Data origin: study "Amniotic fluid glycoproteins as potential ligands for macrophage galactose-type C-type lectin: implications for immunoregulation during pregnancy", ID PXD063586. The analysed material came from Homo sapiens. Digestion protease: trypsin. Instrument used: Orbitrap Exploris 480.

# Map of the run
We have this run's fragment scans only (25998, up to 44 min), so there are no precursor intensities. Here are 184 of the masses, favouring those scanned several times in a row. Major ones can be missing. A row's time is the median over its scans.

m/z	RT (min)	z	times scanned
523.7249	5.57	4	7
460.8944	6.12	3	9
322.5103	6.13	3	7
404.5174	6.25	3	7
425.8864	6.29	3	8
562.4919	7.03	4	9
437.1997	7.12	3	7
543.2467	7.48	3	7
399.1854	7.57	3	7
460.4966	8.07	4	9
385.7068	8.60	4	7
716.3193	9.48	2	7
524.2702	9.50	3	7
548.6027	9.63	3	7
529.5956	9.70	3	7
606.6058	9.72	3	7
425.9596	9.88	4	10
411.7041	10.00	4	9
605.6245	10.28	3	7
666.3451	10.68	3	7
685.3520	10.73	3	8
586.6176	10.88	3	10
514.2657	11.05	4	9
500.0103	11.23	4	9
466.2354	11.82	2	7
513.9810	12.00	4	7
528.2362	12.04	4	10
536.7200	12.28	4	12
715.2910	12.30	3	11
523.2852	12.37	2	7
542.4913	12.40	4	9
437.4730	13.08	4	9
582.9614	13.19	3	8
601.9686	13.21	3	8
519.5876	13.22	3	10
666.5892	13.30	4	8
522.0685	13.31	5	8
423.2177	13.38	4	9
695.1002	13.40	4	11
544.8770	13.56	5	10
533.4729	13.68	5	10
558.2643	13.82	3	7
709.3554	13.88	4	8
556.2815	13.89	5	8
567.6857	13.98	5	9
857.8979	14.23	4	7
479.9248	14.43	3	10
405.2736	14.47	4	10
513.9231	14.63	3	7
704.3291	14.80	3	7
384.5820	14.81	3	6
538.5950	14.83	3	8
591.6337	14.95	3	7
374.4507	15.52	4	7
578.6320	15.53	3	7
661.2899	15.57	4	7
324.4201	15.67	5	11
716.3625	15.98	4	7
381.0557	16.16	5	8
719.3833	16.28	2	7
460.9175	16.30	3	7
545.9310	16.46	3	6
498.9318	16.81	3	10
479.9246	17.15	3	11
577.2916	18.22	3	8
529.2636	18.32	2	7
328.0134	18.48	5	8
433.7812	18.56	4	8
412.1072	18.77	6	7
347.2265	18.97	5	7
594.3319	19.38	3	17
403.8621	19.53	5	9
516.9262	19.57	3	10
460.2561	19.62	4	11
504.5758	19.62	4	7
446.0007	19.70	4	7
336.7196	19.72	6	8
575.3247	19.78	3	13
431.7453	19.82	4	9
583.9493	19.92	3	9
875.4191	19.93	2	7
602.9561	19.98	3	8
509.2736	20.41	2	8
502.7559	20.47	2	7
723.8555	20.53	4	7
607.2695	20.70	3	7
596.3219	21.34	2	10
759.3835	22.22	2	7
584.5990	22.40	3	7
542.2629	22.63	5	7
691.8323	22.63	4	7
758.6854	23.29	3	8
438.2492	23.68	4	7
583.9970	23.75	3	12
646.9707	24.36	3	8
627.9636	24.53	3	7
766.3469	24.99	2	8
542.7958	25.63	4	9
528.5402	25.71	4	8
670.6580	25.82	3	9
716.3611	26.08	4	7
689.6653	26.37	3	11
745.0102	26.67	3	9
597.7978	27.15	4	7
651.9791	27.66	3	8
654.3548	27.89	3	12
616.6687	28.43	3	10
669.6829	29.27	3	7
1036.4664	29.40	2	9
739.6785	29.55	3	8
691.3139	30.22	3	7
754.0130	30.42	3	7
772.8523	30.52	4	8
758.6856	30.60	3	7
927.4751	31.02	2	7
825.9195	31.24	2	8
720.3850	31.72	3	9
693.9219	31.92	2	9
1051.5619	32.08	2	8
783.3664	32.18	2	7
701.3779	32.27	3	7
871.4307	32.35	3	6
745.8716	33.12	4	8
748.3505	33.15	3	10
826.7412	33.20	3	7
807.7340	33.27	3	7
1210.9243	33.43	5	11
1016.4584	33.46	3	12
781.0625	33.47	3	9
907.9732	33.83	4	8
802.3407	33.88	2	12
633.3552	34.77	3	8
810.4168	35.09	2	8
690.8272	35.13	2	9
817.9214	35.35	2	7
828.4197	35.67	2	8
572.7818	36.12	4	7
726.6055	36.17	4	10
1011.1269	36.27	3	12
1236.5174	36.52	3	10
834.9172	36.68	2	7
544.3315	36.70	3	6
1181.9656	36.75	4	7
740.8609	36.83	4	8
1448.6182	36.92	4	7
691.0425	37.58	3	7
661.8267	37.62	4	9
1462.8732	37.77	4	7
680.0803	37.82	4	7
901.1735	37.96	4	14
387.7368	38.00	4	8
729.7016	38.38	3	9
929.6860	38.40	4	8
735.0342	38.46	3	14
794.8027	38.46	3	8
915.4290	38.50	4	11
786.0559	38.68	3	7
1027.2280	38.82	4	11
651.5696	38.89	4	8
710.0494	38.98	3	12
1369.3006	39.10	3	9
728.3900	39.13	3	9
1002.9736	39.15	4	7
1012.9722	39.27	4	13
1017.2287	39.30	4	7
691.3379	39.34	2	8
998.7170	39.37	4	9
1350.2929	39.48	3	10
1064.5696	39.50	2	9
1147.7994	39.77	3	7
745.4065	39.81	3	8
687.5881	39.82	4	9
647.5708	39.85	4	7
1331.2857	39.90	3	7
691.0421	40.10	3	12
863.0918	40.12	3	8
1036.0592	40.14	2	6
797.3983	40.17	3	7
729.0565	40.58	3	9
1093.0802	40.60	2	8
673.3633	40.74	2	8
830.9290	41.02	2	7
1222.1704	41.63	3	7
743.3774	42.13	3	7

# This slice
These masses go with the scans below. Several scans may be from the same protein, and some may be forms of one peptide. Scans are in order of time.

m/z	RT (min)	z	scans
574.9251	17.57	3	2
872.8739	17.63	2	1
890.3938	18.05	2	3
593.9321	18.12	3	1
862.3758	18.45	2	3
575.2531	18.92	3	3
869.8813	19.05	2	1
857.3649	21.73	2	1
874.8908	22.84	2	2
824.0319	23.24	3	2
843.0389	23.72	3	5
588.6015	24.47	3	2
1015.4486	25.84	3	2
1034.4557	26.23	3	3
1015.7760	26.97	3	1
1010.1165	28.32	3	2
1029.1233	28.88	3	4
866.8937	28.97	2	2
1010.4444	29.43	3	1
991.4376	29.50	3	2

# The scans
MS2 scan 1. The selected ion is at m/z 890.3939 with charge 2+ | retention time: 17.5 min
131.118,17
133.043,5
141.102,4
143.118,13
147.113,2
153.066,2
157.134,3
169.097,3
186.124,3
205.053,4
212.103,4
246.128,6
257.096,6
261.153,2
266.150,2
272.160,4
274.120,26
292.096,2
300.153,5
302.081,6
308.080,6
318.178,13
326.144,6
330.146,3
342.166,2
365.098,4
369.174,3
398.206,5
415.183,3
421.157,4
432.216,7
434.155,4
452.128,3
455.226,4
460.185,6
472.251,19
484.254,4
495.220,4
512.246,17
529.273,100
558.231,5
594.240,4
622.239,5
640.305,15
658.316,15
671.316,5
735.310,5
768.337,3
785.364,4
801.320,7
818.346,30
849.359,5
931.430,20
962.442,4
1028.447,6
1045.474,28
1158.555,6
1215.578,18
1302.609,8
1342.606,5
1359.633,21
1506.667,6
Peak annotations: imm C(cam) 133.043, y1-H2O 186.124, internal PN 212.103, a2 246.128, b2 274.120, internal M[+15.9949]GS 292.096, y2 318.178, internal PNN 326.144, internal C[+57.0215]M[+15.9949]G 365.098, b3 421.157, y3 432.216, internal C[+57.0215]M[+15.9949]GS 452.128, y4-NH3 512.246, y4 529.273, b6-CH4SO 558.231, y5-H2O 640.305, y5 658.316, y12-H2O²⁺ 671.316, b7 735.310, b8-CH4SO 785.364, y6-NH3 801.320, y6 818.346, b8 849.359, y7 931.430, b9 962.442, y8-NH3 1028.447, y8 1045.474, y9 1158.555, y10 1215.578, y11 1302.609, y12-NH3 1342.606, y12 1359.633, y13 1506.667
Matches:
* LC[+57.0215]M[+15.9949]GSGLNLC[+57.0215]EPNNK[+57.0215]: 30%
* LC[+57.0215]M[+15.9949]GSGLNLC[+57.0215]E[+57.0215]PNNK: 30%
* anything else: 40%
Same sequence; the site is what is uncertain.

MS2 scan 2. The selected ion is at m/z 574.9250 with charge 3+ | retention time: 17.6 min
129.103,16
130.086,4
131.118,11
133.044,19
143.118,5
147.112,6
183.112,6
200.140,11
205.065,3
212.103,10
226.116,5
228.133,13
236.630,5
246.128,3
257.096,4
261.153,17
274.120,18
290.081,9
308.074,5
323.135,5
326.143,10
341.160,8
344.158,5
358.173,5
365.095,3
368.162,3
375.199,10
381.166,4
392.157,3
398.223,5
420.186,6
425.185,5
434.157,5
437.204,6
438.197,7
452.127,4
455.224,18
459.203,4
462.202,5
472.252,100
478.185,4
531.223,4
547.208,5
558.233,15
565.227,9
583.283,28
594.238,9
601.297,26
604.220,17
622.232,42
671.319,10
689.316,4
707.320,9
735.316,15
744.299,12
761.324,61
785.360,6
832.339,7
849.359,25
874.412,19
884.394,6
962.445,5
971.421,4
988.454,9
Peak annotations: y1-H2O 129.103, y1-NH3 130.086, imm C(cam) 133.044, y1 147.112, internal LN-CO 200.140, internal M[+15.9949]G 205.065, internal PN 212.103, internal LN 228.133, y4²⁺ 236.630, a2 246.128, y2 261.153, b2 274.120, internal C[+57.0215]E 290.081, internal C[+57.0215]M[+15.9949] 308.074, internal PNN 326.143, y3-NH3 358.173, internal C[+57.0215]M[+15.9949]G 365.095, y3 375.199, y6²⁺ 381.166, internal C[+57.0215]M[+15.9949]GS 452.127, y4-NH3 455.224, y4 472.252, b4 478.185, b6-CH4SO 558.233, y5-H2O 583.283, a6 594.238, y5 601.297, b6-H2O 604.220, b6 622.232, b7-CH4SO 671.319, a7 707.320, b7 735.316, y6-NH3 744.299, y6 761.324, b8-CH4SO 785.360, b8-NH3 832.339, b8 849.359, y7 874.412, b9 962.445, y8-NH3 971.421, y8 988.454
Matches:
* LC[+57.0215]M[+15.9949]GSGLNLC[+57.0215]EPNNK: 99%

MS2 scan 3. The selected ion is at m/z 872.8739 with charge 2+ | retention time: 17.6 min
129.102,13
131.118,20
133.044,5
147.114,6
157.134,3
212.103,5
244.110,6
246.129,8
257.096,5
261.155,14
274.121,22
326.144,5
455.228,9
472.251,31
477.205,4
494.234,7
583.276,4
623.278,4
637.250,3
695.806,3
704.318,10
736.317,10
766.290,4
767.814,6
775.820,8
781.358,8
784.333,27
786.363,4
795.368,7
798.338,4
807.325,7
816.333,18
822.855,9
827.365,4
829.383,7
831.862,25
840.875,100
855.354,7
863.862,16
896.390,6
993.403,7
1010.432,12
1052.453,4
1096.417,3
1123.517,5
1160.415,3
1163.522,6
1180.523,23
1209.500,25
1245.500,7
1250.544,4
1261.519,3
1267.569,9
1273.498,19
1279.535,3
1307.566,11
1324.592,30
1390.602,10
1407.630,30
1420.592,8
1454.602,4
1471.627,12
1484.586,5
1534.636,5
Against scan 2, the neutral mass is about 21.98 Da heavier. Recurring here: that scan's b2, y1, y2 and y4. Shifted by that mass: scan 2's y5 to 623.278, y7 to 896.390, y8 to 1010.432.
Peak annotations: y1-H2O 129.102, imm C(cam) 133.044, y1 147.114, internal PN 212.103, a2 246.129, y2 261.155, b2 274.121, internal PNN 326.144, y4-NH3 455.228, y4 472.251, y5 623.278, y13-CH4SO²⁺ 704.318, y13²⁺ 736.317, y14-CH4SO²⁺ 784.333, y14-H2O²⁺ 807.325, y14²⁺ 816.333, parent-CH4SO²⁺ 840.875, parent-H2O²⁺ 863.862, y7 896.390, y8-NH3 993.403, y8 1010.432, y9 1123.517, y10-NH3 1163.522, b11-CH4SO 1209.500, a11 1245.500, y11-NH3 1250.544, y11 1267.569, b11 1273.498, y12-NH3 1307.566, y12 1324.592, y13-CH4SO 1407.630, b13-CH4SO 1420.592, y13-NH3 1454.602, y13 1471.627, b13 1484.586, b14-CH4SO 1534.636
Matches:
* LC[+57.0215]M[+15.9949]GSGLNLC[+57.0215]EPNNK, carrying a sodium ion in place of a proton (+21.982 Da) at an undetermined site: 90%

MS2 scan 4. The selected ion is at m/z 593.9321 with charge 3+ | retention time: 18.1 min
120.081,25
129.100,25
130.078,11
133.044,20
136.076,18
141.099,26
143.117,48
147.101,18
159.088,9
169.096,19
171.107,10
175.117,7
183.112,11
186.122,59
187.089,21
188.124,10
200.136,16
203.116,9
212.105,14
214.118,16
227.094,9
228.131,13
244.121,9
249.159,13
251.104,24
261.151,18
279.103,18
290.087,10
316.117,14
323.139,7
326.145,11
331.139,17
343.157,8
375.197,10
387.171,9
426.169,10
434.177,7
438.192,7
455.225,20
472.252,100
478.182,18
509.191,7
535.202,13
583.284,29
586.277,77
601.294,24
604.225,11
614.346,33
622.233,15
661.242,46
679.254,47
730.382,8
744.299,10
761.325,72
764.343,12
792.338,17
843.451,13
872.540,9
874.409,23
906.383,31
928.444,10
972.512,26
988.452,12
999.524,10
Relative to scan 2, this peptide measures about 57.02 Da heavier. Recurring here: scan 2's y3, y4, y5, y6, y7 and y8. Shifted by that mass: scan 2's b4 to 535.202, b6 to 679.254, b7 to 792.338, b8 to 906.383.
Peak annotations: imm C(cam) 133.044, a1 143.117, internal PN 212.105, internal PNN 326.145, y3 375.197, y4-NH3 455.225, y4 472.252, b3 478.182, b4 535.202, y5-H2O 583.284, y5 601.294, b5-H2O 604.225, b5 622.233, b6-H2O 661.242, b6 679.254, y6-NH3 744.299, y6 761.325, a7 764.343, b7 792.338, y7 874.409, b8 906.383, y8 988.452
Matches:
* [+57.0215]-LC[+57.0215]M[+15.9949]GSGLNLC[+57.0215]EPNNK: 90%

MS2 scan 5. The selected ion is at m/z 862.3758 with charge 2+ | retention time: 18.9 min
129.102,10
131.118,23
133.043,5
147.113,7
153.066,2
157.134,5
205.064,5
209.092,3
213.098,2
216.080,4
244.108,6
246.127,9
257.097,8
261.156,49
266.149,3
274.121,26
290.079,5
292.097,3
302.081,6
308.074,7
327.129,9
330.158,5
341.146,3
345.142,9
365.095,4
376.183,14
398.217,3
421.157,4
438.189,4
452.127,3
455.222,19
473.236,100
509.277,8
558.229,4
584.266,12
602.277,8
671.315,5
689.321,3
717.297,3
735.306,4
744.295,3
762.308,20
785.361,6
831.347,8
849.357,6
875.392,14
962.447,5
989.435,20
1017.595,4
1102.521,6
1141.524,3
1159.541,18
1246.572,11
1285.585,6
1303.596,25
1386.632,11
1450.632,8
Relative to scan 2, the neutral mass is about 0.98 Da heavier. Shared peaks include that scan's b2, b8, b9, y1 and y2. Moved by the same mass: that scan's y3 to 376.183, y4 to 473.236, y5 to 602.277, y6 to 762.308, y7 to 875.392.
Peak annotations: y1-H2O 129.102, imm C(cam) 133.043, y1 147.113, internal M[+15.9949]G 205.064, a2 246.127, y2 261.156, b2 274.121, internal C[+57.0215]E 290.079, internal M[+15.9949]GS 292.097, internal C[+57.0215]M[+15.9949] 308.074, internal PN[+0.9840]N 327.129, internal C[+57.0215]M[+15.9949]G 365.095, y3 376.183, b3 421.157, internal C[+57.0215]M[+15.9949]GS 452.127, y4-H2O 455.222, y4 473.236, y5-H2O 584.266, y5 602.277, b7-CH4SO 671.315, y6-H2O 744.295, y6 762.308, b8-CH4SO 785.361, b8-H2O 831.347, b8 849.357, y7 875.392, b9 962.447, y8 989.435, y9 1102.521, y10-H2O 1141.524, y10 1159.541, y11 1246.572, y12-H2O 1285.585, y12 1303.596, y13-CH4SO 1386.632, y13 1450.632
Matches:
* LC[+57.0215]M[+15.9949]GSGLNLC[+57.0215]EPN[+0.9840]NK: 95%
* LC[+57.0215]M[+15.9949]GSGLNLC[+57.0215]EPNN[+0.9840]K: 5%
Same sequence; the site is what is uncertain.

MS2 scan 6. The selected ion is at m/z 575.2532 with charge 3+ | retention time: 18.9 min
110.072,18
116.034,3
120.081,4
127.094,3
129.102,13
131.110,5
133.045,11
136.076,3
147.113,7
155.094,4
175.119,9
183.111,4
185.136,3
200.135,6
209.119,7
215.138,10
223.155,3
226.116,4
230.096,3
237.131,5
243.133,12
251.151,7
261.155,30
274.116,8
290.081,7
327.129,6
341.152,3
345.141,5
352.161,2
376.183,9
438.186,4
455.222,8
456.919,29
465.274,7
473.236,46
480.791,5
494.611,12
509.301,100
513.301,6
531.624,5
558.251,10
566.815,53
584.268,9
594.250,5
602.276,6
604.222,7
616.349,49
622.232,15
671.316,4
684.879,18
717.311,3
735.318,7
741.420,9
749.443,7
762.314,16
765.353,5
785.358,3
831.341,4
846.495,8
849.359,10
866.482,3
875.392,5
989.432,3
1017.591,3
The same neutral mass as scan 5, in a different charge state and at about the same time. Recurring here: scan 5's y1, y2, y3, y4, y5, y6, y7 and y8.
Peak annotations: y1-H2O 129.102, imm C(cam) 133.045, y1 147.113, y2 261.155, internal PN[+0.9840]N 327.129, y3 376.183, y4-H2O 455.222, y4 473.236, y5-H2O 584.268, y5 602.276, b6-H2O 604.222, b6 622.232, b7-CH4SO 671.316, b7-H2O 717.311, b7 735.318, y6 762.314, b8-CH4SO 785.358, b8-H2O 831.341, b8 849.359, y7 875.392, y8 989.432
Matches:
* LC[+57.0215]M[+15.9949]GSGLNLC[+57.0215]EPN[+0.9840]NK: 95%

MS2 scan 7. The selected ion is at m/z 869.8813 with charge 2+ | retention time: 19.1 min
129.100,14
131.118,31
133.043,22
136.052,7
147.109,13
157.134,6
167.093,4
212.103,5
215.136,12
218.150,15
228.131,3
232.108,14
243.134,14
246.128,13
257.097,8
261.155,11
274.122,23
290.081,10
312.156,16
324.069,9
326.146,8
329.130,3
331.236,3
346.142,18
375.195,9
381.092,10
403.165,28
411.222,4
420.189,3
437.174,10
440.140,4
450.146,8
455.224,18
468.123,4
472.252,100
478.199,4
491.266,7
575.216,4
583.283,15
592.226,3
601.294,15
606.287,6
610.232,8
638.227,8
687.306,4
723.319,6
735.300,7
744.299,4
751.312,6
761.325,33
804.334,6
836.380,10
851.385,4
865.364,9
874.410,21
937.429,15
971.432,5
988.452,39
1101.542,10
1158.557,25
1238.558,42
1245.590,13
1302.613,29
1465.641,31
Against scan 2, this peptide measures about 15.99 Da heavier. Recurring here: that scan's b2, y2, y3, y4, y5, y6, y7 and y8. Moved by the same mass: scan 2's b6 to 638.227, b7 to 751.312.
Peak annotations: imm C(cam) 133.043, internal PN 212.103, a2 246.128, y2 261.155, b2 274.122, internal C[+57.0215]E 290.081, internal C[+57.0215]M[+31.9898] 324.069, internal PNN 326.146, y3 375.195, internal C[+57.0215]M[+31.9898]G 381.092, internal LC[+57.0215]E 403.165, y4-NH3 455.224, internal C[+57.0215]M[+31.9898]GS 468.123, y4 472.252, y5-H2O 583.283, y5 601.294, a6 610.232, b6 638.227, a7 723.319, y6-NH3 744.299, b7 751.312, y6 761.325, y14-H2O²⁺ 804.334, y7 874.410, y8-NH3 971.432, y8 988.452, y9 1101.542, y10 1158.557, y11 1245.590, y12 1302.613, y13 1465.641
Matches:
* LC[+57.0215]M[+31.9898]GSGLNLC[+57.0215]EPNNK: 90%

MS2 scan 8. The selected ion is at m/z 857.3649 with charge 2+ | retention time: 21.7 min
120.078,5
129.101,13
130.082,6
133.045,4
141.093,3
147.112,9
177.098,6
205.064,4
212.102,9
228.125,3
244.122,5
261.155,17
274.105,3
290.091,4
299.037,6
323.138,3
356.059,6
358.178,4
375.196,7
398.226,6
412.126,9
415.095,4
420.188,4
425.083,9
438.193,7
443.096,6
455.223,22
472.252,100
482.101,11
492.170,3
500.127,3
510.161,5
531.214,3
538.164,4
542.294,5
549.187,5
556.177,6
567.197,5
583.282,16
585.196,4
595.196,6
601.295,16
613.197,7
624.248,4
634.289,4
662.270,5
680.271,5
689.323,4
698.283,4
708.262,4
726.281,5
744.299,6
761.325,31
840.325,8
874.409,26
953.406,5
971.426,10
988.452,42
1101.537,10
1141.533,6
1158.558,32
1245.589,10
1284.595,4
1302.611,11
Compared with scan 2, this peptide measures about 9.04 Da lighter. The peaks in common include that scan's y1, y2, y3, y4, y5, y6, y7 and y8. Shifted by that mass: scan 2's b6 to 613.197, b7 to 726.281, b8 to 840.325, b9 to 953.406.
Peak annotations: y1-H2O 129.101, y1 147.112, internal M[+15.9949]G 205.064, internal PN 212.102, y2 261.155, internal C[+47.9847]M[+15.9949] 299.037, internal C[+47.9847]M[+15.9949]G 356.059, y3 375.196, y4-NH3 455.223, y4 472.252, b5-H2O 538.164, b5 556.177, y5-H2O 583.282, y5 601.295, b6 613.197, a7 698.283, b7 726.281, y6-NH3 744.299, y6 761.325, b8 840.325, y7 874.409, b9 953.406, y8-NH3 971.426, y8 988.452, y9 1101.537, y10-NH3 1141.533, y10 1158.558, y11 1245.589, y12-H2O 1284.595, y12 1302.611
Matches:
* LC[+47.9847]M[+15.9949]GSGLNLC[+57.0215]EPNNK: 90%

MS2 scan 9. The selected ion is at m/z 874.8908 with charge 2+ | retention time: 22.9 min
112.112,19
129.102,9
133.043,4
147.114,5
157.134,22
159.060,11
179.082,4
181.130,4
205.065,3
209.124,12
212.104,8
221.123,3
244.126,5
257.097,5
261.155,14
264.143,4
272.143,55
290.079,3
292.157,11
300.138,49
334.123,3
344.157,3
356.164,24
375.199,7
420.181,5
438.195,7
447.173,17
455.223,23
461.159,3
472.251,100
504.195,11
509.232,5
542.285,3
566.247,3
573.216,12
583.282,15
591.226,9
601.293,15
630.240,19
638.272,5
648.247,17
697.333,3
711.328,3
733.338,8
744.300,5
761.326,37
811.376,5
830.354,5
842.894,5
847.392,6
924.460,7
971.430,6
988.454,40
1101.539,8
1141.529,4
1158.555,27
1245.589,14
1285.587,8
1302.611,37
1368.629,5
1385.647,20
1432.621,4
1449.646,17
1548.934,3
Compared with scan 2, the neutral mass is about 26.01 Da heavier. The peaks in common include that scan's y1, y2, y3, y4 and y5. Moved by the same mass: scan 2's b2 to 300.138, b4 to 504.195, b6 to 648.247, b7 to 761.326, b9 to 988.454.
Peak annotations: a1 112.112, y1-H2O 129.102, imm C(cam) 133.043, y1 147.114, internal M[+15.9949]G 205.065, internal PN 212.104, y2-NH3 244.126, y2 261.155, a2 272.143, internal C[+57.0215]E 290.079, b2 300.138, y3 375.199, b3 447.173, y4-NH3 455.223, y4 472.251, b4 504.195, b5-H2O 573.216, y5-H2O 583.282, b5 591.226, y5 601.293, b6-H2O 630.240, b6 648.247, b7-CH4SO 697.333, a7 733.338, y6-NH3 744.300, b7 761.326, b8-CH4SO 811.376, parent-CH4SO²⁺ 842.894, b9-CH4SO 924.460, b9-NH3 971.430, b9 988.454, y9 1101.539, y10-NH3 1141.529, y10 1158.555, y11 1245.589, y12-NH3 1285.587, y12 1302.611, y13-CH4SO 1385.647, y13-NH3 1432.621, y13 1449.646
Matches:
* [+26.0157]-LC[+57.0215]M[+15.9949]GSGLNLC[+57.0215]EPNNK: 90%

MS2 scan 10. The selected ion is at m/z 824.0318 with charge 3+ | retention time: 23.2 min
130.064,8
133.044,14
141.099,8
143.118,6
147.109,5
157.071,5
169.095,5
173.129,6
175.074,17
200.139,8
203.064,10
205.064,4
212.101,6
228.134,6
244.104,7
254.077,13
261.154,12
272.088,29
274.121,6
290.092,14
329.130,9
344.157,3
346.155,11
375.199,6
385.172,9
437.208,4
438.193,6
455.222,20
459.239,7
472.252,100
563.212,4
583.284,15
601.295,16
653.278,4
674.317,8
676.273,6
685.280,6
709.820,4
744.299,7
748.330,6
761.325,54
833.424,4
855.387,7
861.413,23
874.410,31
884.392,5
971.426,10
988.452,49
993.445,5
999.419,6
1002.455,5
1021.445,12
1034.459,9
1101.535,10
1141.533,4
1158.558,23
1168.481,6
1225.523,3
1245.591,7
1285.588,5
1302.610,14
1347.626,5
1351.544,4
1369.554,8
Compared with scan 4, the neutral mass is about 690.30 Da heavier. Shared peaks include that scan's y3, y4, y5, y6, y7 and y8. Shifted by that mass: that scan's b3 to 1168.481 (b9 here), b6 to 1369.554 (b12 here).
Peak annotations: imm C(cam) 133.044, a2 175.074, internal LN-CO 200.139, b2 203.064, internal M[+15.9949]G 205.064, internal LN 228.134, y2 261.154, b3-H2O 272.088, internal LC[+57.0215] 274.121, internal C[+57.0215]K[+57.0215] 346.155, y3 375.199, b4-H2O 385.172, y4-NH3 455.222, internal LC[+57.0215]K[+57.0215] 459.239, y4 472.252, b5 563.212, y5-H2O 583.284, y5 601.295, b12-H2O²⁺ 676.273, b12²⁺ 685.280, y6-NH3 744.299, b6 748.330, y6 761.325, a7 833.424, b15²⁺ 855.387, b7 861.413, y7 874.410, y8-NH3 971.426, y8 988.452, a8 993.445, y17-CH4SO²⁺ 1002.455, b8 1021.445, y17²⁺ 1034.459, y9 1101.535, y10-NH3 1141.533, y10 1158.558, b9 1168.481, y11 1245.591, y12-NH3 1285.588, y12 1302.610, b12-H2O 1351.544, b12 1369.554
Matches:
* DSSLC[+57.0215]K[+57.0215]LC[+57.0215]M[+15.9949]GSGLNLC[+57.0215]EPNNK: 75%
* anything else: 25%

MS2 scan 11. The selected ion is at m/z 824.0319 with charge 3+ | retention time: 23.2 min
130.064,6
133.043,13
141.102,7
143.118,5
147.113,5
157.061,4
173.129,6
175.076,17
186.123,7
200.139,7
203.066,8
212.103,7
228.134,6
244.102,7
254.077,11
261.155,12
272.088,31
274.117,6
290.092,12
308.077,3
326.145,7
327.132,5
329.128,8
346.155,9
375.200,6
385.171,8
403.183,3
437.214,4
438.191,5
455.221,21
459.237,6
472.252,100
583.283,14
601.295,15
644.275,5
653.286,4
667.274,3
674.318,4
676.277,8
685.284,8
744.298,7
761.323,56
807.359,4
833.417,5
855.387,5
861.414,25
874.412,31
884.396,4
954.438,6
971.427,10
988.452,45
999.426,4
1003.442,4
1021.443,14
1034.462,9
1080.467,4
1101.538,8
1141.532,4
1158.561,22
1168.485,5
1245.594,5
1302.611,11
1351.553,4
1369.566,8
Relative to scan 4, this peptide measures about 690.30 Da heavier. Shared peaks include that scan's y3, y4, y5, y6, y7 and y8. Moved by the same mass: scan 4's b3 to 1168.485 (b9 here), b6 to 1369.566 (b12 here).
Peak annotations: imm C(cam) 133.043, y1 147.113, internal LN-CO 200.139, b2 203.066, internal PN 212.103, internal LN 228.134, y2 261.155, b3-H2O 272.088, internal PNN 326.145, internal C[+57.0215]K[+57.0215] 346.155, y3 375.200, b4-H2O 385.171, b4 403.183, y4-NH3 455.221, internal LC[+57.0215]K[+57.0215] 459.237, y4 472.252, y5-H2O 583.283, y5 601.295, b12-H2O²⁺ 676.277, b12²⁺ 685.284, y6-NH3 744.298, y6 761.323, a7 833.417, b15²⁺ 855.387, b7 861.414, y7 874.412, y16²⁺ 954.438, y8-NH3 971.427, y8 988.452, b8-H2O 1003.442, b8 1021.443, y17²⁺ 1034.462, y9 1101.538, y10-NH3 1141.532, y10 1158.561, b9 1168.485, y11 1245.594, y12 1302.611, b12-H2O 1351.553, b12 1369.566
Matches:
* DSSLC[+57.0215]K[+57.0215]LC[+57.0215]M[+15.9949]GSGLNLC[+57.0215]EPNNK: 75%
* anything else: 25%

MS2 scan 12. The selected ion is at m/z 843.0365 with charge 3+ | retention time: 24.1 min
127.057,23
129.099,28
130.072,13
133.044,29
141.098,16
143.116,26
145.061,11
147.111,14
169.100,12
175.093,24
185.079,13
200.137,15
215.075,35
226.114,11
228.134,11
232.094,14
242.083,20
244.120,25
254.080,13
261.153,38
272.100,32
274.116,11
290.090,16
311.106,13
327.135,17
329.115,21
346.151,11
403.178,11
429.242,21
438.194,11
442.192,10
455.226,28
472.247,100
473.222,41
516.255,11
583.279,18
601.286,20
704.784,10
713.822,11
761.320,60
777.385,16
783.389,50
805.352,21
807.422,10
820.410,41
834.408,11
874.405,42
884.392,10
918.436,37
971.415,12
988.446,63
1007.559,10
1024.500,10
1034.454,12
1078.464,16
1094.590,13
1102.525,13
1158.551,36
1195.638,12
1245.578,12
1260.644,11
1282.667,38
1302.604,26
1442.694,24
Against scan 4, the neutral mass is about 747.31 Da heavier. Shared peaks include scan 4's y4, y5, y6, y7 and y8.
Peak annotations: y1 147.111, y2 261.153, b4 403.178, y4-NH3 455.226, y4 472.247, y5-H2O 583.279, y5 601.286, b12-H2O²⁺ 704.784, y6 761.320, b6 805.352, y7 874.405, b7 918.436, y8-NH3 971.415, y8 988.446, b8 1078.464, y10 1158.551, y11 1245.578, y12 1302.604
Matches:
* DSSLC[+57.0215]K[+114.0317]LC[+57.0215]M[+15.9949]GSGLNLC[+57.0215]EPNNK: 90%

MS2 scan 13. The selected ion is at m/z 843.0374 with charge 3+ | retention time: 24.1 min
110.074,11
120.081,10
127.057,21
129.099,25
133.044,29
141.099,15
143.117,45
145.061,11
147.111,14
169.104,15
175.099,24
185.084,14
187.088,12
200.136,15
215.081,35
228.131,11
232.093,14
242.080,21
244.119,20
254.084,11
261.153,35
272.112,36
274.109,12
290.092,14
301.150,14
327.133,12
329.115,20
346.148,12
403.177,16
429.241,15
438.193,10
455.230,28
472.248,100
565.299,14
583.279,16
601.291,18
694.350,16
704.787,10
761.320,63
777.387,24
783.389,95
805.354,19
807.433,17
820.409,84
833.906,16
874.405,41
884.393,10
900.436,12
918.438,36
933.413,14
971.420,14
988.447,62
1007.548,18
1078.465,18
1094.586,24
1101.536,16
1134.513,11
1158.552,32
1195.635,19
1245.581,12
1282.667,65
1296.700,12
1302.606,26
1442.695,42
Same precursor as scan 12 and at about the same time. The peaks in common include scan 12's y4, y5, y6, y7, y8, y10, y11 and y12.
Peak annotations: y1 147.111, y2 261.153, y5²⁺ 301.150, b4 403.177, y4 472.248, y5-H2O 583.279, y5 601.291, b12-H2O²⁺ 704.787, y6 761.320, y7 874.405, y8-NH3 971.420, y8 988.447, y9 1101.536, y10 1158.552, y11 1245.581, y12 1302.606
Matches:
* DSSLC[+57.0215]K[+114.0317]LC[+57.0215]M[+15.9949]GSGLNLC[+57.0215]EPNNK: 90%

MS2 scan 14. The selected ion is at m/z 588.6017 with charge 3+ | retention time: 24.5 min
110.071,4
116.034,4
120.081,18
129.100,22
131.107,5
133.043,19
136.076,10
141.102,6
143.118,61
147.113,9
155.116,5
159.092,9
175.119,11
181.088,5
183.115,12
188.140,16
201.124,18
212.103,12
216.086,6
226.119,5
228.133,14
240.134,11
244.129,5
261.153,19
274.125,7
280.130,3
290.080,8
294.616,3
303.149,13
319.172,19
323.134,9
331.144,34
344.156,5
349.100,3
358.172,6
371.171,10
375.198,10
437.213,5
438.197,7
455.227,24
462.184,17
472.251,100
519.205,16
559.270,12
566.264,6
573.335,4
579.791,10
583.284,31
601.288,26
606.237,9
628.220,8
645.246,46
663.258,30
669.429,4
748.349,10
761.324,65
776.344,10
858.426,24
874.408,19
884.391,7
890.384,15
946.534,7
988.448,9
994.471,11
Compared with scan 4, the neutral mass is about 15.99 Da lighter. Shared peaks include scan 4's y3, y4, y5, y6, y7 and y8. Shifted by that mass: that scan's b3 to 462.184, b4 to 519.205, b5 to 606.237, b6 to 663.258, b7 to 776.344.
Peak annotations: imm C(cam) 133.043, a1 143.118, y1 147.113, internal PN 212.103, internal LN 228.133, y2-NH3 244.129, y2 261.153, internal C[+57.0215]E 290.080, a2 303.149, b2 331.144, internal C[+57.0215]MG 349.100, y3-NH3 358.172, y3 375.198, y4-NH3 455.227, b3 462.184, y4 472.251, b4 519.205, y5-H2O 583.284, y5 601.288, b5 606.237, b6-H2O 645.246, b6 663.258, a7 748.349, y6 761.324, b7 776.344, y7 874.408, b8 890.384, y8 988.448
Matches:
* [+57.0215]-LC[+57.0215]MGSGLNLC[+57.0215]EPNNK: 75%
* anything else: 25%

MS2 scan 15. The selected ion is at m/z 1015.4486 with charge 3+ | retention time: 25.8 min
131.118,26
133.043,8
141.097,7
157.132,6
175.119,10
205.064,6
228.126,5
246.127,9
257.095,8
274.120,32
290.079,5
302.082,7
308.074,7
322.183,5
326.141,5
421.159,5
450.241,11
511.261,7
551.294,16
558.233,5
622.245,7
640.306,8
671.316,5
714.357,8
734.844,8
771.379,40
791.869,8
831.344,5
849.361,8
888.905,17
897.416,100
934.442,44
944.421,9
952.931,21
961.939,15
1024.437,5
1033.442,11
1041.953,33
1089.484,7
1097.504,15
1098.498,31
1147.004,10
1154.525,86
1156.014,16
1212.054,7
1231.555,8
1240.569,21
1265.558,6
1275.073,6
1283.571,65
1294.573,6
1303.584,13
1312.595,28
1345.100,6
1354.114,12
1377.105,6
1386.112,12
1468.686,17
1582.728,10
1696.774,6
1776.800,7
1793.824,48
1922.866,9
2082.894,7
Relative to scan 2, this peptide measures about 1321.57 Da heavier. Shared peaks include that scan's b2 and b8. Shifted by that mass, divided by the ion's charge: that scan's y1 to 1468.686 (y12 here), y2 to 1582.728 (y13 here), y3 to 1696.774 (y14 here), y4 to 1793.824 (y15 here), y4²⁺ to 897.416 (y15²⁺ here).
Peak annotations: imm C(cam) 133.043, y1 175.119, internal M[+15.9949]G 205.064, a2 246.127, b2 274.120, internal C[+57.0215]E 290.079, internal C[+57.0215]M[+15.9949] 308.074, b3 421.159, y4 450.241, internal PNNK[+57.0215] 511.261, y5 551.294, b6-CH4SO 558.233, internal PNNK[+57.0215]E 640.306, b7-CH4SO 671.316, y6 714.357, y12²⁺ 734.844, y7 771.379, y13²⁺ 791.869, b8-H2O 831.344, b8 849.361, y15-NH3²⁺ 888.905, y15²⁺ 897.416, y8 934.442, y16-H2O²⁺ 952.931, y16²⁺ 961.939, y17-NH3²⁺ 1033.442, y17²⁺ 1041.953, y18-H2O²⁺ 1089.484, y9 1097.504, y18²⁺ 1098.498, y19-NH3²⁺ 1147.004, y10 1154.525, y20²⁺ 1212.054, y21-H2O²⁺ 1231.555, y21²⁺ 1240.569, y11-H2O 1265.558, y22-H2O²⁺ 1275.073, y11 1283.571, y23-H2O²⁺ 1303.584, y23²⁺ 1312.595, y24-CH4SO²⁺ 1354.114, y24-H2O²⁺ 1377.105, y24²⁺ 1386.112, y12 1468.686, y13 1582.728, y14 1696.774, y15-NH3 1776.800, y15 1793.824, y16 1922.866, y17 2082.894
Matches:
* LC[+57.0215]M[+15.9949]GSGLNLC[+57.0215]EPNNK[+57.0215]EGYYGYTGAFR: 90%

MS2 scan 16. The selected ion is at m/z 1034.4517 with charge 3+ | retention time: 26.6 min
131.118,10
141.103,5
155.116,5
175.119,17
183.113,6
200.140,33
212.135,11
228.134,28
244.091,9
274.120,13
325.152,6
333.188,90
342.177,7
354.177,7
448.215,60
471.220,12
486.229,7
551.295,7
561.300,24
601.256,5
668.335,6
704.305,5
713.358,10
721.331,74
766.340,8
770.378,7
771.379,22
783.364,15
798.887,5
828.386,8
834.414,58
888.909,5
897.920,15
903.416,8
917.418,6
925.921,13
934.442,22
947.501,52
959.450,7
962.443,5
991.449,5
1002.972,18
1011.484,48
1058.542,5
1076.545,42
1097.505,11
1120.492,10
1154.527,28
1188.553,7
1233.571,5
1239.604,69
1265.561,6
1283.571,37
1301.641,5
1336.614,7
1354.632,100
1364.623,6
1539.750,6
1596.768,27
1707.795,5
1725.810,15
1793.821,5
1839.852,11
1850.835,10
Peak annotations: y1 175.119, b2 274.120, y5 551.295, y7 771.379, y8-NH3 917.418, y15²⁺ 925.921, y8 934.442, b9 962.443, y9 1097.505, y10 1154.527, y11-H2O 1265.561, y11 1283.571, y15 1850.835
Matches:
* LC[+57.0215]M[+15.9949]GSGLNLC[+57.0215]EPNNK[+114.0317]EGYYGYTGAFR: 35%
* anything else: 65%

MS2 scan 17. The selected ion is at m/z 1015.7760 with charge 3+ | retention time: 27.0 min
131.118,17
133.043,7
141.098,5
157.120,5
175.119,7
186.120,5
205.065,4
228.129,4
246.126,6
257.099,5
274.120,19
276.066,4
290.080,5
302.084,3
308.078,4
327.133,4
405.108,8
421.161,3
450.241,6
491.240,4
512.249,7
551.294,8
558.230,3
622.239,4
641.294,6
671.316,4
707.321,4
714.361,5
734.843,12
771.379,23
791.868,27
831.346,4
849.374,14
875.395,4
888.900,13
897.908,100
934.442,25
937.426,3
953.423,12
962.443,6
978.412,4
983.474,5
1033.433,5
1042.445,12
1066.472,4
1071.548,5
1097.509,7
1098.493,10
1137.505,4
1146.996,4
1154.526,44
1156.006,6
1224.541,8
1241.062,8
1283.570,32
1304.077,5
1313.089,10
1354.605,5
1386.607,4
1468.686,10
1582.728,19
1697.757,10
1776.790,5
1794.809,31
Relative to scan 15, the neutral mass is about 0.98 Da heavier. The peaks in common include that scan's y1, y5, y6, y7, y8, y9, y10 and y11. Moved by the same mass, divided by the ion's charge: that scan's y14 to 1697.757, y15 to 1794.809, y15²⁺ to 897.908, y17²⁺ to 1042.445, y21²⁺ to 1241.062.
Peak annotations: imm C(cam) 133.043, y1 175.119, internal M[+15.9949]G 205.065, a2 246.126, b2 274.120, internal C[+57.0215]E 290.080, internal YY 327.133, b3 421.161, internal PNNK[+58.0055] 512.249, y5 551.294, internal PNNK[+58.0055]E 641.294, b7-CH4SO 671.316, y6 714.361, y7 771.379, b8-H2O 831.346, y15-H2O²⁺ 888.900, y15²⁺ 897.908, y8 934.442, y16-H2O²⁺ 953.423, b9 962.443, y17-H2O²⁺ 1033.433, y17²⁺ 1042.445, y9 1097.509, y10-NH3 1137.505, y19-H2O²⁺ 1146.996, y10 1154.526, y19²⁺ 1156.006, y21²⁺ 1241.062, y11 1283.570, y23-H2O²⁺ 1304.077, y23²⁺ 1313.089, y24-CH4SO²⁺ 1354.605, y24²⁺ 1386.607, y14 1697.757, y15-H2O 1776.790, y15 1794.809
Matches:
* LC[+57.0215]M[+15.9949]GSGLNLC[+57.0215]EPNNK[+58.0055]EGYYGYTGAFR: 70%
* anything else: 30%

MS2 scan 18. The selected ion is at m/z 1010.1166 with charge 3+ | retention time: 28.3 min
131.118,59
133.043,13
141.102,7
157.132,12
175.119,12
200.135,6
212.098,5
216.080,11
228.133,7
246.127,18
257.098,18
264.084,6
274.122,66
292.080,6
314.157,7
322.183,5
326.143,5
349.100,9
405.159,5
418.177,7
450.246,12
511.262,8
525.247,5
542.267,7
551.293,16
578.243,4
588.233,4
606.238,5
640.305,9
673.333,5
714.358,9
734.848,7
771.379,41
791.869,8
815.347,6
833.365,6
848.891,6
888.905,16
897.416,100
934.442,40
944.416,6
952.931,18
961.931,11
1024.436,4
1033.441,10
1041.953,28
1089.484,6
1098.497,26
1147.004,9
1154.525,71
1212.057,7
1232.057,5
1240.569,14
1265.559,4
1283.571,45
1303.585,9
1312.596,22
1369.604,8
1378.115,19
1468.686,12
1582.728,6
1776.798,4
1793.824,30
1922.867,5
Against scan 15, this peptide measures about 16.00 Da lighter. Shared peaks include scan 15's y15²⁺, y16, y16²⁺, y17²⁺, y18²⁺, y20²⁺, y21²⁺ and y23²⁺. Shifted by that mass, divided by the ion's charge: scan 15's b3 to 405.159, b8 to 833.365, y24²⁺ to 1378.115.
Peak annotations: imm C(cam) 133.043, y1 175.119, internal LN 228.133, a2 246.127, internal C[+57.0215]M-CO 264.084, b2 274.122, internal C[+57.0215]M 292.080, internal C[+57.0215]MG 349.100, b3 405.159, y4 450.246, internal PNNK[+57.0215] 511.262, y5 551.293, a6 578.243, b6-H2O 588.233, b6 606.238, internal PNNK[+57.0215]E 640.305, y6 714.358, y12²⁺ 734.848, y7 771.379, y13²⁺ 791.869, b8-H2O 815.347, b8 833.365, y14²⁺ 848.891, y15-NH3²⁺ 888.905, y15²⁺ 897.416, y8 934.442, y16-H2O²⁺ 952.931, y16²⁺ 961.931, y17-NH3²⁺ 1033.441, y17²⁺ 1041.953, y18-H2O²⁺ 1089.484, y18²⁺ 1098.497, y19-NH3²⁺ 1147.004, y10 1154.525, y20²⁺ 1212.057, y21-NH3²⁺ 1232.057, y21²⁺ 1240.569, y11-H2O 1265.559, y11 1283.571, y23-H2O²⁺ 1303.585, y23²⁺ 1312.596, y24-NH3²⁺ 1369.604, y24²⁺ 1378.115, y12 1468.686, y13 1582.728, y15-NH3 1776.798, y15 1793.824, y16 1922.867
Matches:
* LC[+57.0215]MGSGLNLC[+57.0215]EPNNK[+57.0215]EGYYGYTGAFR: 90%

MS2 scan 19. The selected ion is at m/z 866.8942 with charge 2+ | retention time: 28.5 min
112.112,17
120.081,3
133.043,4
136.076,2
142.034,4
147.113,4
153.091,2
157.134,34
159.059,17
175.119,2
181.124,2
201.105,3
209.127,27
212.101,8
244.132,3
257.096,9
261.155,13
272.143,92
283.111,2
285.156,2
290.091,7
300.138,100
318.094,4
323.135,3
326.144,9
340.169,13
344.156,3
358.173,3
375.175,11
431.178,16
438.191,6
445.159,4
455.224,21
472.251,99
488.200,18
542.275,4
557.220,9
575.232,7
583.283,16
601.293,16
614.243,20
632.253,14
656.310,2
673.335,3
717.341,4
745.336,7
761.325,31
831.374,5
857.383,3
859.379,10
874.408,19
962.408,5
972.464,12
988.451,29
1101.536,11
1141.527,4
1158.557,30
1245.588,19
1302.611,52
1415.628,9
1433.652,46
Compared with scan 9, this peptide measures about 15.99 Da lighter. Recurring here: scan 9's y1, y2, y4, y5, y9, y10, y11 and y12. Shifted by that mass: scan 9's b3 to 431.178, b4 to 488.200, b5 to 575.232, b6 to 632.253, b7 to 745.336.
Peak annotations: a1 112.112, imm C(cam) 133.043, y1 147.113, internal PN 212.101, y2-NH3 244.132, y2 261.155, a2 272.143, internal GLN 285.156, b2 300.138, internal PNN 326.144, y3-NH3 358.173, b3 431.178, y4-NH3 455.224, y4 472.251, b4 488.200, b5-H2O 557.220, b5 575.232, y5-H2O 583.283, y5 601.293, b6-H2O 614.243, b6 632.253, a7 717.341, b7 745.336, y6 761.325, y7-NH3 857.383, b8 859.379, y7 874.408, b9 972.464, y8 988.451, y9 1101.536, y10-NH3 1141.527, y10 1158.557, y11 1245.588, y12 1302.611, y13-H2O 1415.628, y13 1433.652
Matches:
* [+26.0157]-LC[+57.0215]MGSGLNLC[+57.0215]EPNNK: 90%

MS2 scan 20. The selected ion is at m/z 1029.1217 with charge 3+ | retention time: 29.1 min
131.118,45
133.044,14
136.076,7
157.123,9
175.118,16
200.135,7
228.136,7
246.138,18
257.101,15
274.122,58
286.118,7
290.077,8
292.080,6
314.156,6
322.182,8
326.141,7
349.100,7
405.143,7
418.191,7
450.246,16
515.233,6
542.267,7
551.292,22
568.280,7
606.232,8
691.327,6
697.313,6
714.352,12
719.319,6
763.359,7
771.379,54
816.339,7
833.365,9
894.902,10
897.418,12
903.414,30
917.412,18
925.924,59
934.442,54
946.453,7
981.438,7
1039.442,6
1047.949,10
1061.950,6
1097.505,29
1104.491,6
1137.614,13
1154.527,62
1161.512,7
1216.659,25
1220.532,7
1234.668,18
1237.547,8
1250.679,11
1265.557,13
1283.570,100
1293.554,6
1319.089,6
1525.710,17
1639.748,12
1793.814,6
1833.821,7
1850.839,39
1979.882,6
Against scan 18, the neutral mass is about 57.02 Da heavier. The peaks in common include that scan's y1, y4, y5, y6, y7, y8, y10 and y11. Shifted by that mass, divided by the ion's charge: that scan's y12 to 1525.710, y12²⁺ to 763.359, y13 to 1639.748, y15 to 1850.839, y15²⁺ to 925.924.
Peak annotations: imm C(cam) 133.044, imm Y 136.076, y1 175.118, internal LN 228.136, b2 274.122, internal C[+57.0215]M 292.080, y2 322.182, internal C[+57.0215]MG 349.100, y4 450.246, y5 551.292, b6 606.232, a7 691.327, internal PNNK[+114.0317]E 697.313, y6 714.352, b7 719.319, y12²⁺ 763.359, y7 771.379, b8-NH3 816.339, b8 833.365, y8-NH3 917.412, y15²⁺ 925.924, y8 934.442, b9 946.453, y16-H2O²⁺ 981.438, y17-NH3²⁺ 1061.950, y9 1097.505, y10 1154.527, y11-H2O 1265.557, y11 1283.570, y12 1525.710, y13 1639.748, y15-NH3 1833.821, y15 1850.839, y16 1979.882
Matches:
* LC[+57.0215]MGSGLNLC[+57.0215]EPNNK[+114.0317]EGYYGYTGAFR: 90%

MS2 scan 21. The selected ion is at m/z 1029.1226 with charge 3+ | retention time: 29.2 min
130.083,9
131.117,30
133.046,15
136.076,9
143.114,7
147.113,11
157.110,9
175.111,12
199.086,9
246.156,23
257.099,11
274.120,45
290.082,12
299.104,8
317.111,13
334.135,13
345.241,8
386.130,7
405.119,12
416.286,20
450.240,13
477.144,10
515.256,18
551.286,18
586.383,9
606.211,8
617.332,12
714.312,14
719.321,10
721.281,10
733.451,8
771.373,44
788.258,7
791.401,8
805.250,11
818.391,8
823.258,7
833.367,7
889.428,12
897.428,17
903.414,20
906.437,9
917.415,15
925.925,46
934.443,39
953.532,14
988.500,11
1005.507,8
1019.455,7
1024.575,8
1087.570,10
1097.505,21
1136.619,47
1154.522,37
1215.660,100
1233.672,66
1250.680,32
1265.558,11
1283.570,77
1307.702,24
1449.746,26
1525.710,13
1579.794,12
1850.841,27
Peak annotations: imm Y 136.076, y1-H2O 157.110, b2 274.120, y4 450.240, y5 551.286, b7 719.321, y7 771.373, b8 833.367, y8-NH3 917.415, y15²⁺ 925.925, y8 934.443, y9 1097.505, y10 1154.522, y11-H2O 1265.558, y11 1283.570, y12 1525.710, y15 1850.841
Matches:
* LC[+57.0215]MGSGLNLC[+57.0215]EPNNK[+114.0317]EGYYGYTGAFR: 40%
* anything else: 60%

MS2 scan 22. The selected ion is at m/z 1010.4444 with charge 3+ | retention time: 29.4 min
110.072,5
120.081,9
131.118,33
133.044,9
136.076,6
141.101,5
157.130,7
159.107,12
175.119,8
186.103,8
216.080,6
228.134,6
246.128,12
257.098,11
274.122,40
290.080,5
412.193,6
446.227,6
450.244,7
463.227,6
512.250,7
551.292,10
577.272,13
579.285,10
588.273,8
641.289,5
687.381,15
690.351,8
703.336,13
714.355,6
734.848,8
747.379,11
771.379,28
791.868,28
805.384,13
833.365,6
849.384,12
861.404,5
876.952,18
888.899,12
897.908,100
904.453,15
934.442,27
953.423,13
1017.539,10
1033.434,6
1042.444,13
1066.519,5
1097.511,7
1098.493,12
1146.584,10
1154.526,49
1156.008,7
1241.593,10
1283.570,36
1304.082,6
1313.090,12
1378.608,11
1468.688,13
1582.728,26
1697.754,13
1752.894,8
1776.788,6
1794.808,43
Compared with scan 18, the neutral mass is about 0.98 Da heavier. Shared peaks include scan 18's y1, y4, y5, y6, y7, y8, y10 and y11. Moved by the same mass, divided by the ion's charge: that scan's y14²⁺ to 849.384, y15 to 1794.808, y15²⁺ to 897.908, y17²⁺ to 1042.444, y23²⁺ to 1313.090.
Peak annotations: imm F 120.081, imm C(cam) 133.044, imm Y 136.076, y1 175.119, internal LN 228.134, a2 246.128, b2 274.122, internal C[+57.0215]E 290.080, y4 450.244, internal PNNK[+58.0055] 512.250, y5 551.292, internal PNNK[+58.0055]E 641.289, y6 714.355, y7 771.379, b8 833.365, y14²⁺ 849.384, y15-H2O²⁺ 888.899, y15²⁺ 897.908, y8 934.442, y16-H2O²⁺ 953.423, y17-H2O²⁺ 1033.434, y17²⁺ 1042.444, y9 1097.511, y10 1154.526, y19²⁺ 1156.008, y11 1283.570, y23-H2O²⁺ 1304.082, y23²⁺ 1313.090, y24²⁺ 1378.608, y14 1697.754, y15-H2O 1776.788, y15 1794.808
Matches:
* LC[+57.0215]MGSGLNLC[+57.0215]EPNNK[+58.0055]EGYYGYTGAFR: 70%
* anything else: 30%

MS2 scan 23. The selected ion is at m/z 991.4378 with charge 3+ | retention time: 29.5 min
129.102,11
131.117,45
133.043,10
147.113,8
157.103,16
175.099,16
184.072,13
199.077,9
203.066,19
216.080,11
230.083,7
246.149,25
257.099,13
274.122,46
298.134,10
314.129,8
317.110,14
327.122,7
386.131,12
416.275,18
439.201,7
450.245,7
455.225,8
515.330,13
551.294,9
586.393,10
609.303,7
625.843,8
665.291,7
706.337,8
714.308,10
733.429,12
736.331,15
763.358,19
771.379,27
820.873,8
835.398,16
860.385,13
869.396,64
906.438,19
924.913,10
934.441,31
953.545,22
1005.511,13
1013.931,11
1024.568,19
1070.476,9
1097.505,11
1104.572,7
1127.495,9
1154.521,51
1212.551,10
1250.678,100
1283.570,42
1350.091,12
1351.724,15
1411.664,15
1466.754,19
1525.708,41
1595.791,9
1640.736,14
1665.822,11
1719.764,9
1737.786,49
Compared with scan 18, the neutral mass is about 56.04 Da lighter. The peaks in common include scan 18's b2, y4, y5, y7, y8, y10 and y11. Moved by the same mass, divided by the ion's charge: scan 18's y14²⁺ to 820.873, y15 to 1737.786, y15²⁺ to 869.396, y17²⁺ to 1013.931, y18²⁺ to 1070.476.
Peak annotations: imm C(cam) 133.043, b2 274.122, y4 450.245, internal PN[+0.9840]NK 455.225, y5 551.294, y12²⁺ 706.337, y13²⁺ 763.358, y7 771.379, y14²⁺ 820.873, y15-H2O²⁺ 860.385, y15²⁺ 869.396, y16-H2O²⁺ 924.913, y8 934.441, y17²⁺ 1013.931, y18²⁺ 1070.476, y9 1097.505, y19²⁺ 1127.495, y10 1154.521, y21²⁺ 1212.551, y11 1283.570, y24²⁺ 1350.091, y12 1411.664, y13 1525.708, y14 1640.736, y15-H2O 1719.764, y15 1737.786
Matches:
* LC[+57.0215]MGSGLNLC[+57.0215]EPN[+0.9840]NKEGYYGYTGAFR: 95%

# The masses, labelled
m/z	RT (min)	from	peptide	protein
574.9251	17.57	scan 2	LC[+57.0215]M[+15.9949]GSGLNLC[+57.0215]EPNNK	TF
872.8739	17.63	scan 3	LC[+57.0215]M[+15.9949]GSGLNLC[+57.0215]EPNNK and a sodium ion in place of a proton (+21.982 Da), position not fixed by the fragments	TF
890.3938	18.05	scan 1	LC[+57.0215]M[+15.9949]GSGLNLC[+57.0215]EPNNK[+57.0215] (only a guess)	TF, if the peptide is right
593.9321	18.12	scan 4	[+57.0215]-LC[+57.0215]M[+15.9949]GSGLNLC[+57.0215]EPNNK	TF
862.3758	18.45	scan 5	LC[+57.0215]M[+15.9949]GSGLNLC[+57.0215]EPN[+0.9840]NK (site uncertain)	TF
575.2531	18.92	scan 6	LC[+57.0215]M[+15.9949]GSGLNLC[+57.0215]EPN[+0.9840]NK	TF
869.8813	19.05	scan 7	LC[+57.0215]M[+31.9898]GSGLNLC[+57.0215]EPNNK	TF
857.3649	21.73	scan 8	LC[+47.9847]M[+15.9949]GSGLNLC[+57.0215]EPNNK	TF
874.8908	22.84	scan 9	[+26.0157]-LC[+57.0215]M[+15.9949]GSGLNLC[+57.0215]EPNNK	TF
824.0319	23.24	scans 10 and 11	DSSLC[+57.0215]K[+57.0215]LC[+57.0215]M[+15.9949]GSGLNLC[+57.0215]EPNNK (uncertain)	TF, if the peptide is right
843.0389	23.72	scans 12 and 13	DSSLC[+57.0215]K[+114.0317]LC[+57.0215]M[+15.9949]GSGLNLC[+57.0215]EPNNK	TF
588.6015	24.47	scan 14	[+57.0215]-LC[+57.0215]MGSGLNLC[+57.0215]EPNNK (uncertain)	TF, if the peptide is right
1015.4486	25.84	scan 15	LC[+57.0215]M[+15.9949]GSGLNLC[+57.0215]EPNNK[+57.0215]EGYYGYTGAFR	TF
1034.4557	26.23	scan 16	LC[+57.0215]M[+15.9949]GSGLNLC[+57.0215]EPNNK[+114.0317]EGYYGYTGAFR (only a guess)	TF, if the peptide is right
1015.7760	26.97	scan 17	LC[+57.0215]M[+15.9949]GSGLNLC[+57.0215]EPNNK[+58.0055]EGYYGYTGAFR (uncertain)	TF, if the peptide is right
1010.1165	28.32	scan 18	LC[+57.0215]MGSGLNLC[+57.0215]EPNNK[+57.0215]EGYYGYTGAFR	TF
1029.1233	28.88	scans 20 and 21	LC[+57.0215]MGSGLNLC[+57.0215]EPNNK[+114.0317]EGYYGYTGAFR	TF
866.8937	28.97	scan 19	[+26.0157]-LC[+57.0215]MGSGLNLC[+57.0215]EPNNK	TF
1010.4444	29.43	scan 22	LC[+57.0215]MGSGLNLC[+57.0215]EPNNK[+58.0055]EGYYGYTGAFR (uncertain)	TF, if the peptide is right
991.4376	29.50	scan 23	LC[+57.0215]MGSGLNLC[+57.0215]EPN[+0.9840]NKEGYYGYTGAFR	TF

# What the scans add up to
- Scans 2, 3, 4, 5, 6, 7, 8, 9, 12, 13, 15, 18, 19, 20 and 23: 3 peptides of Serotransferrin (TF, P02787). These scans cover residues 510-541 of its 698 residues. Scans 1, 10, 11, 14, 16, 17, 21 and 22 may belong here too.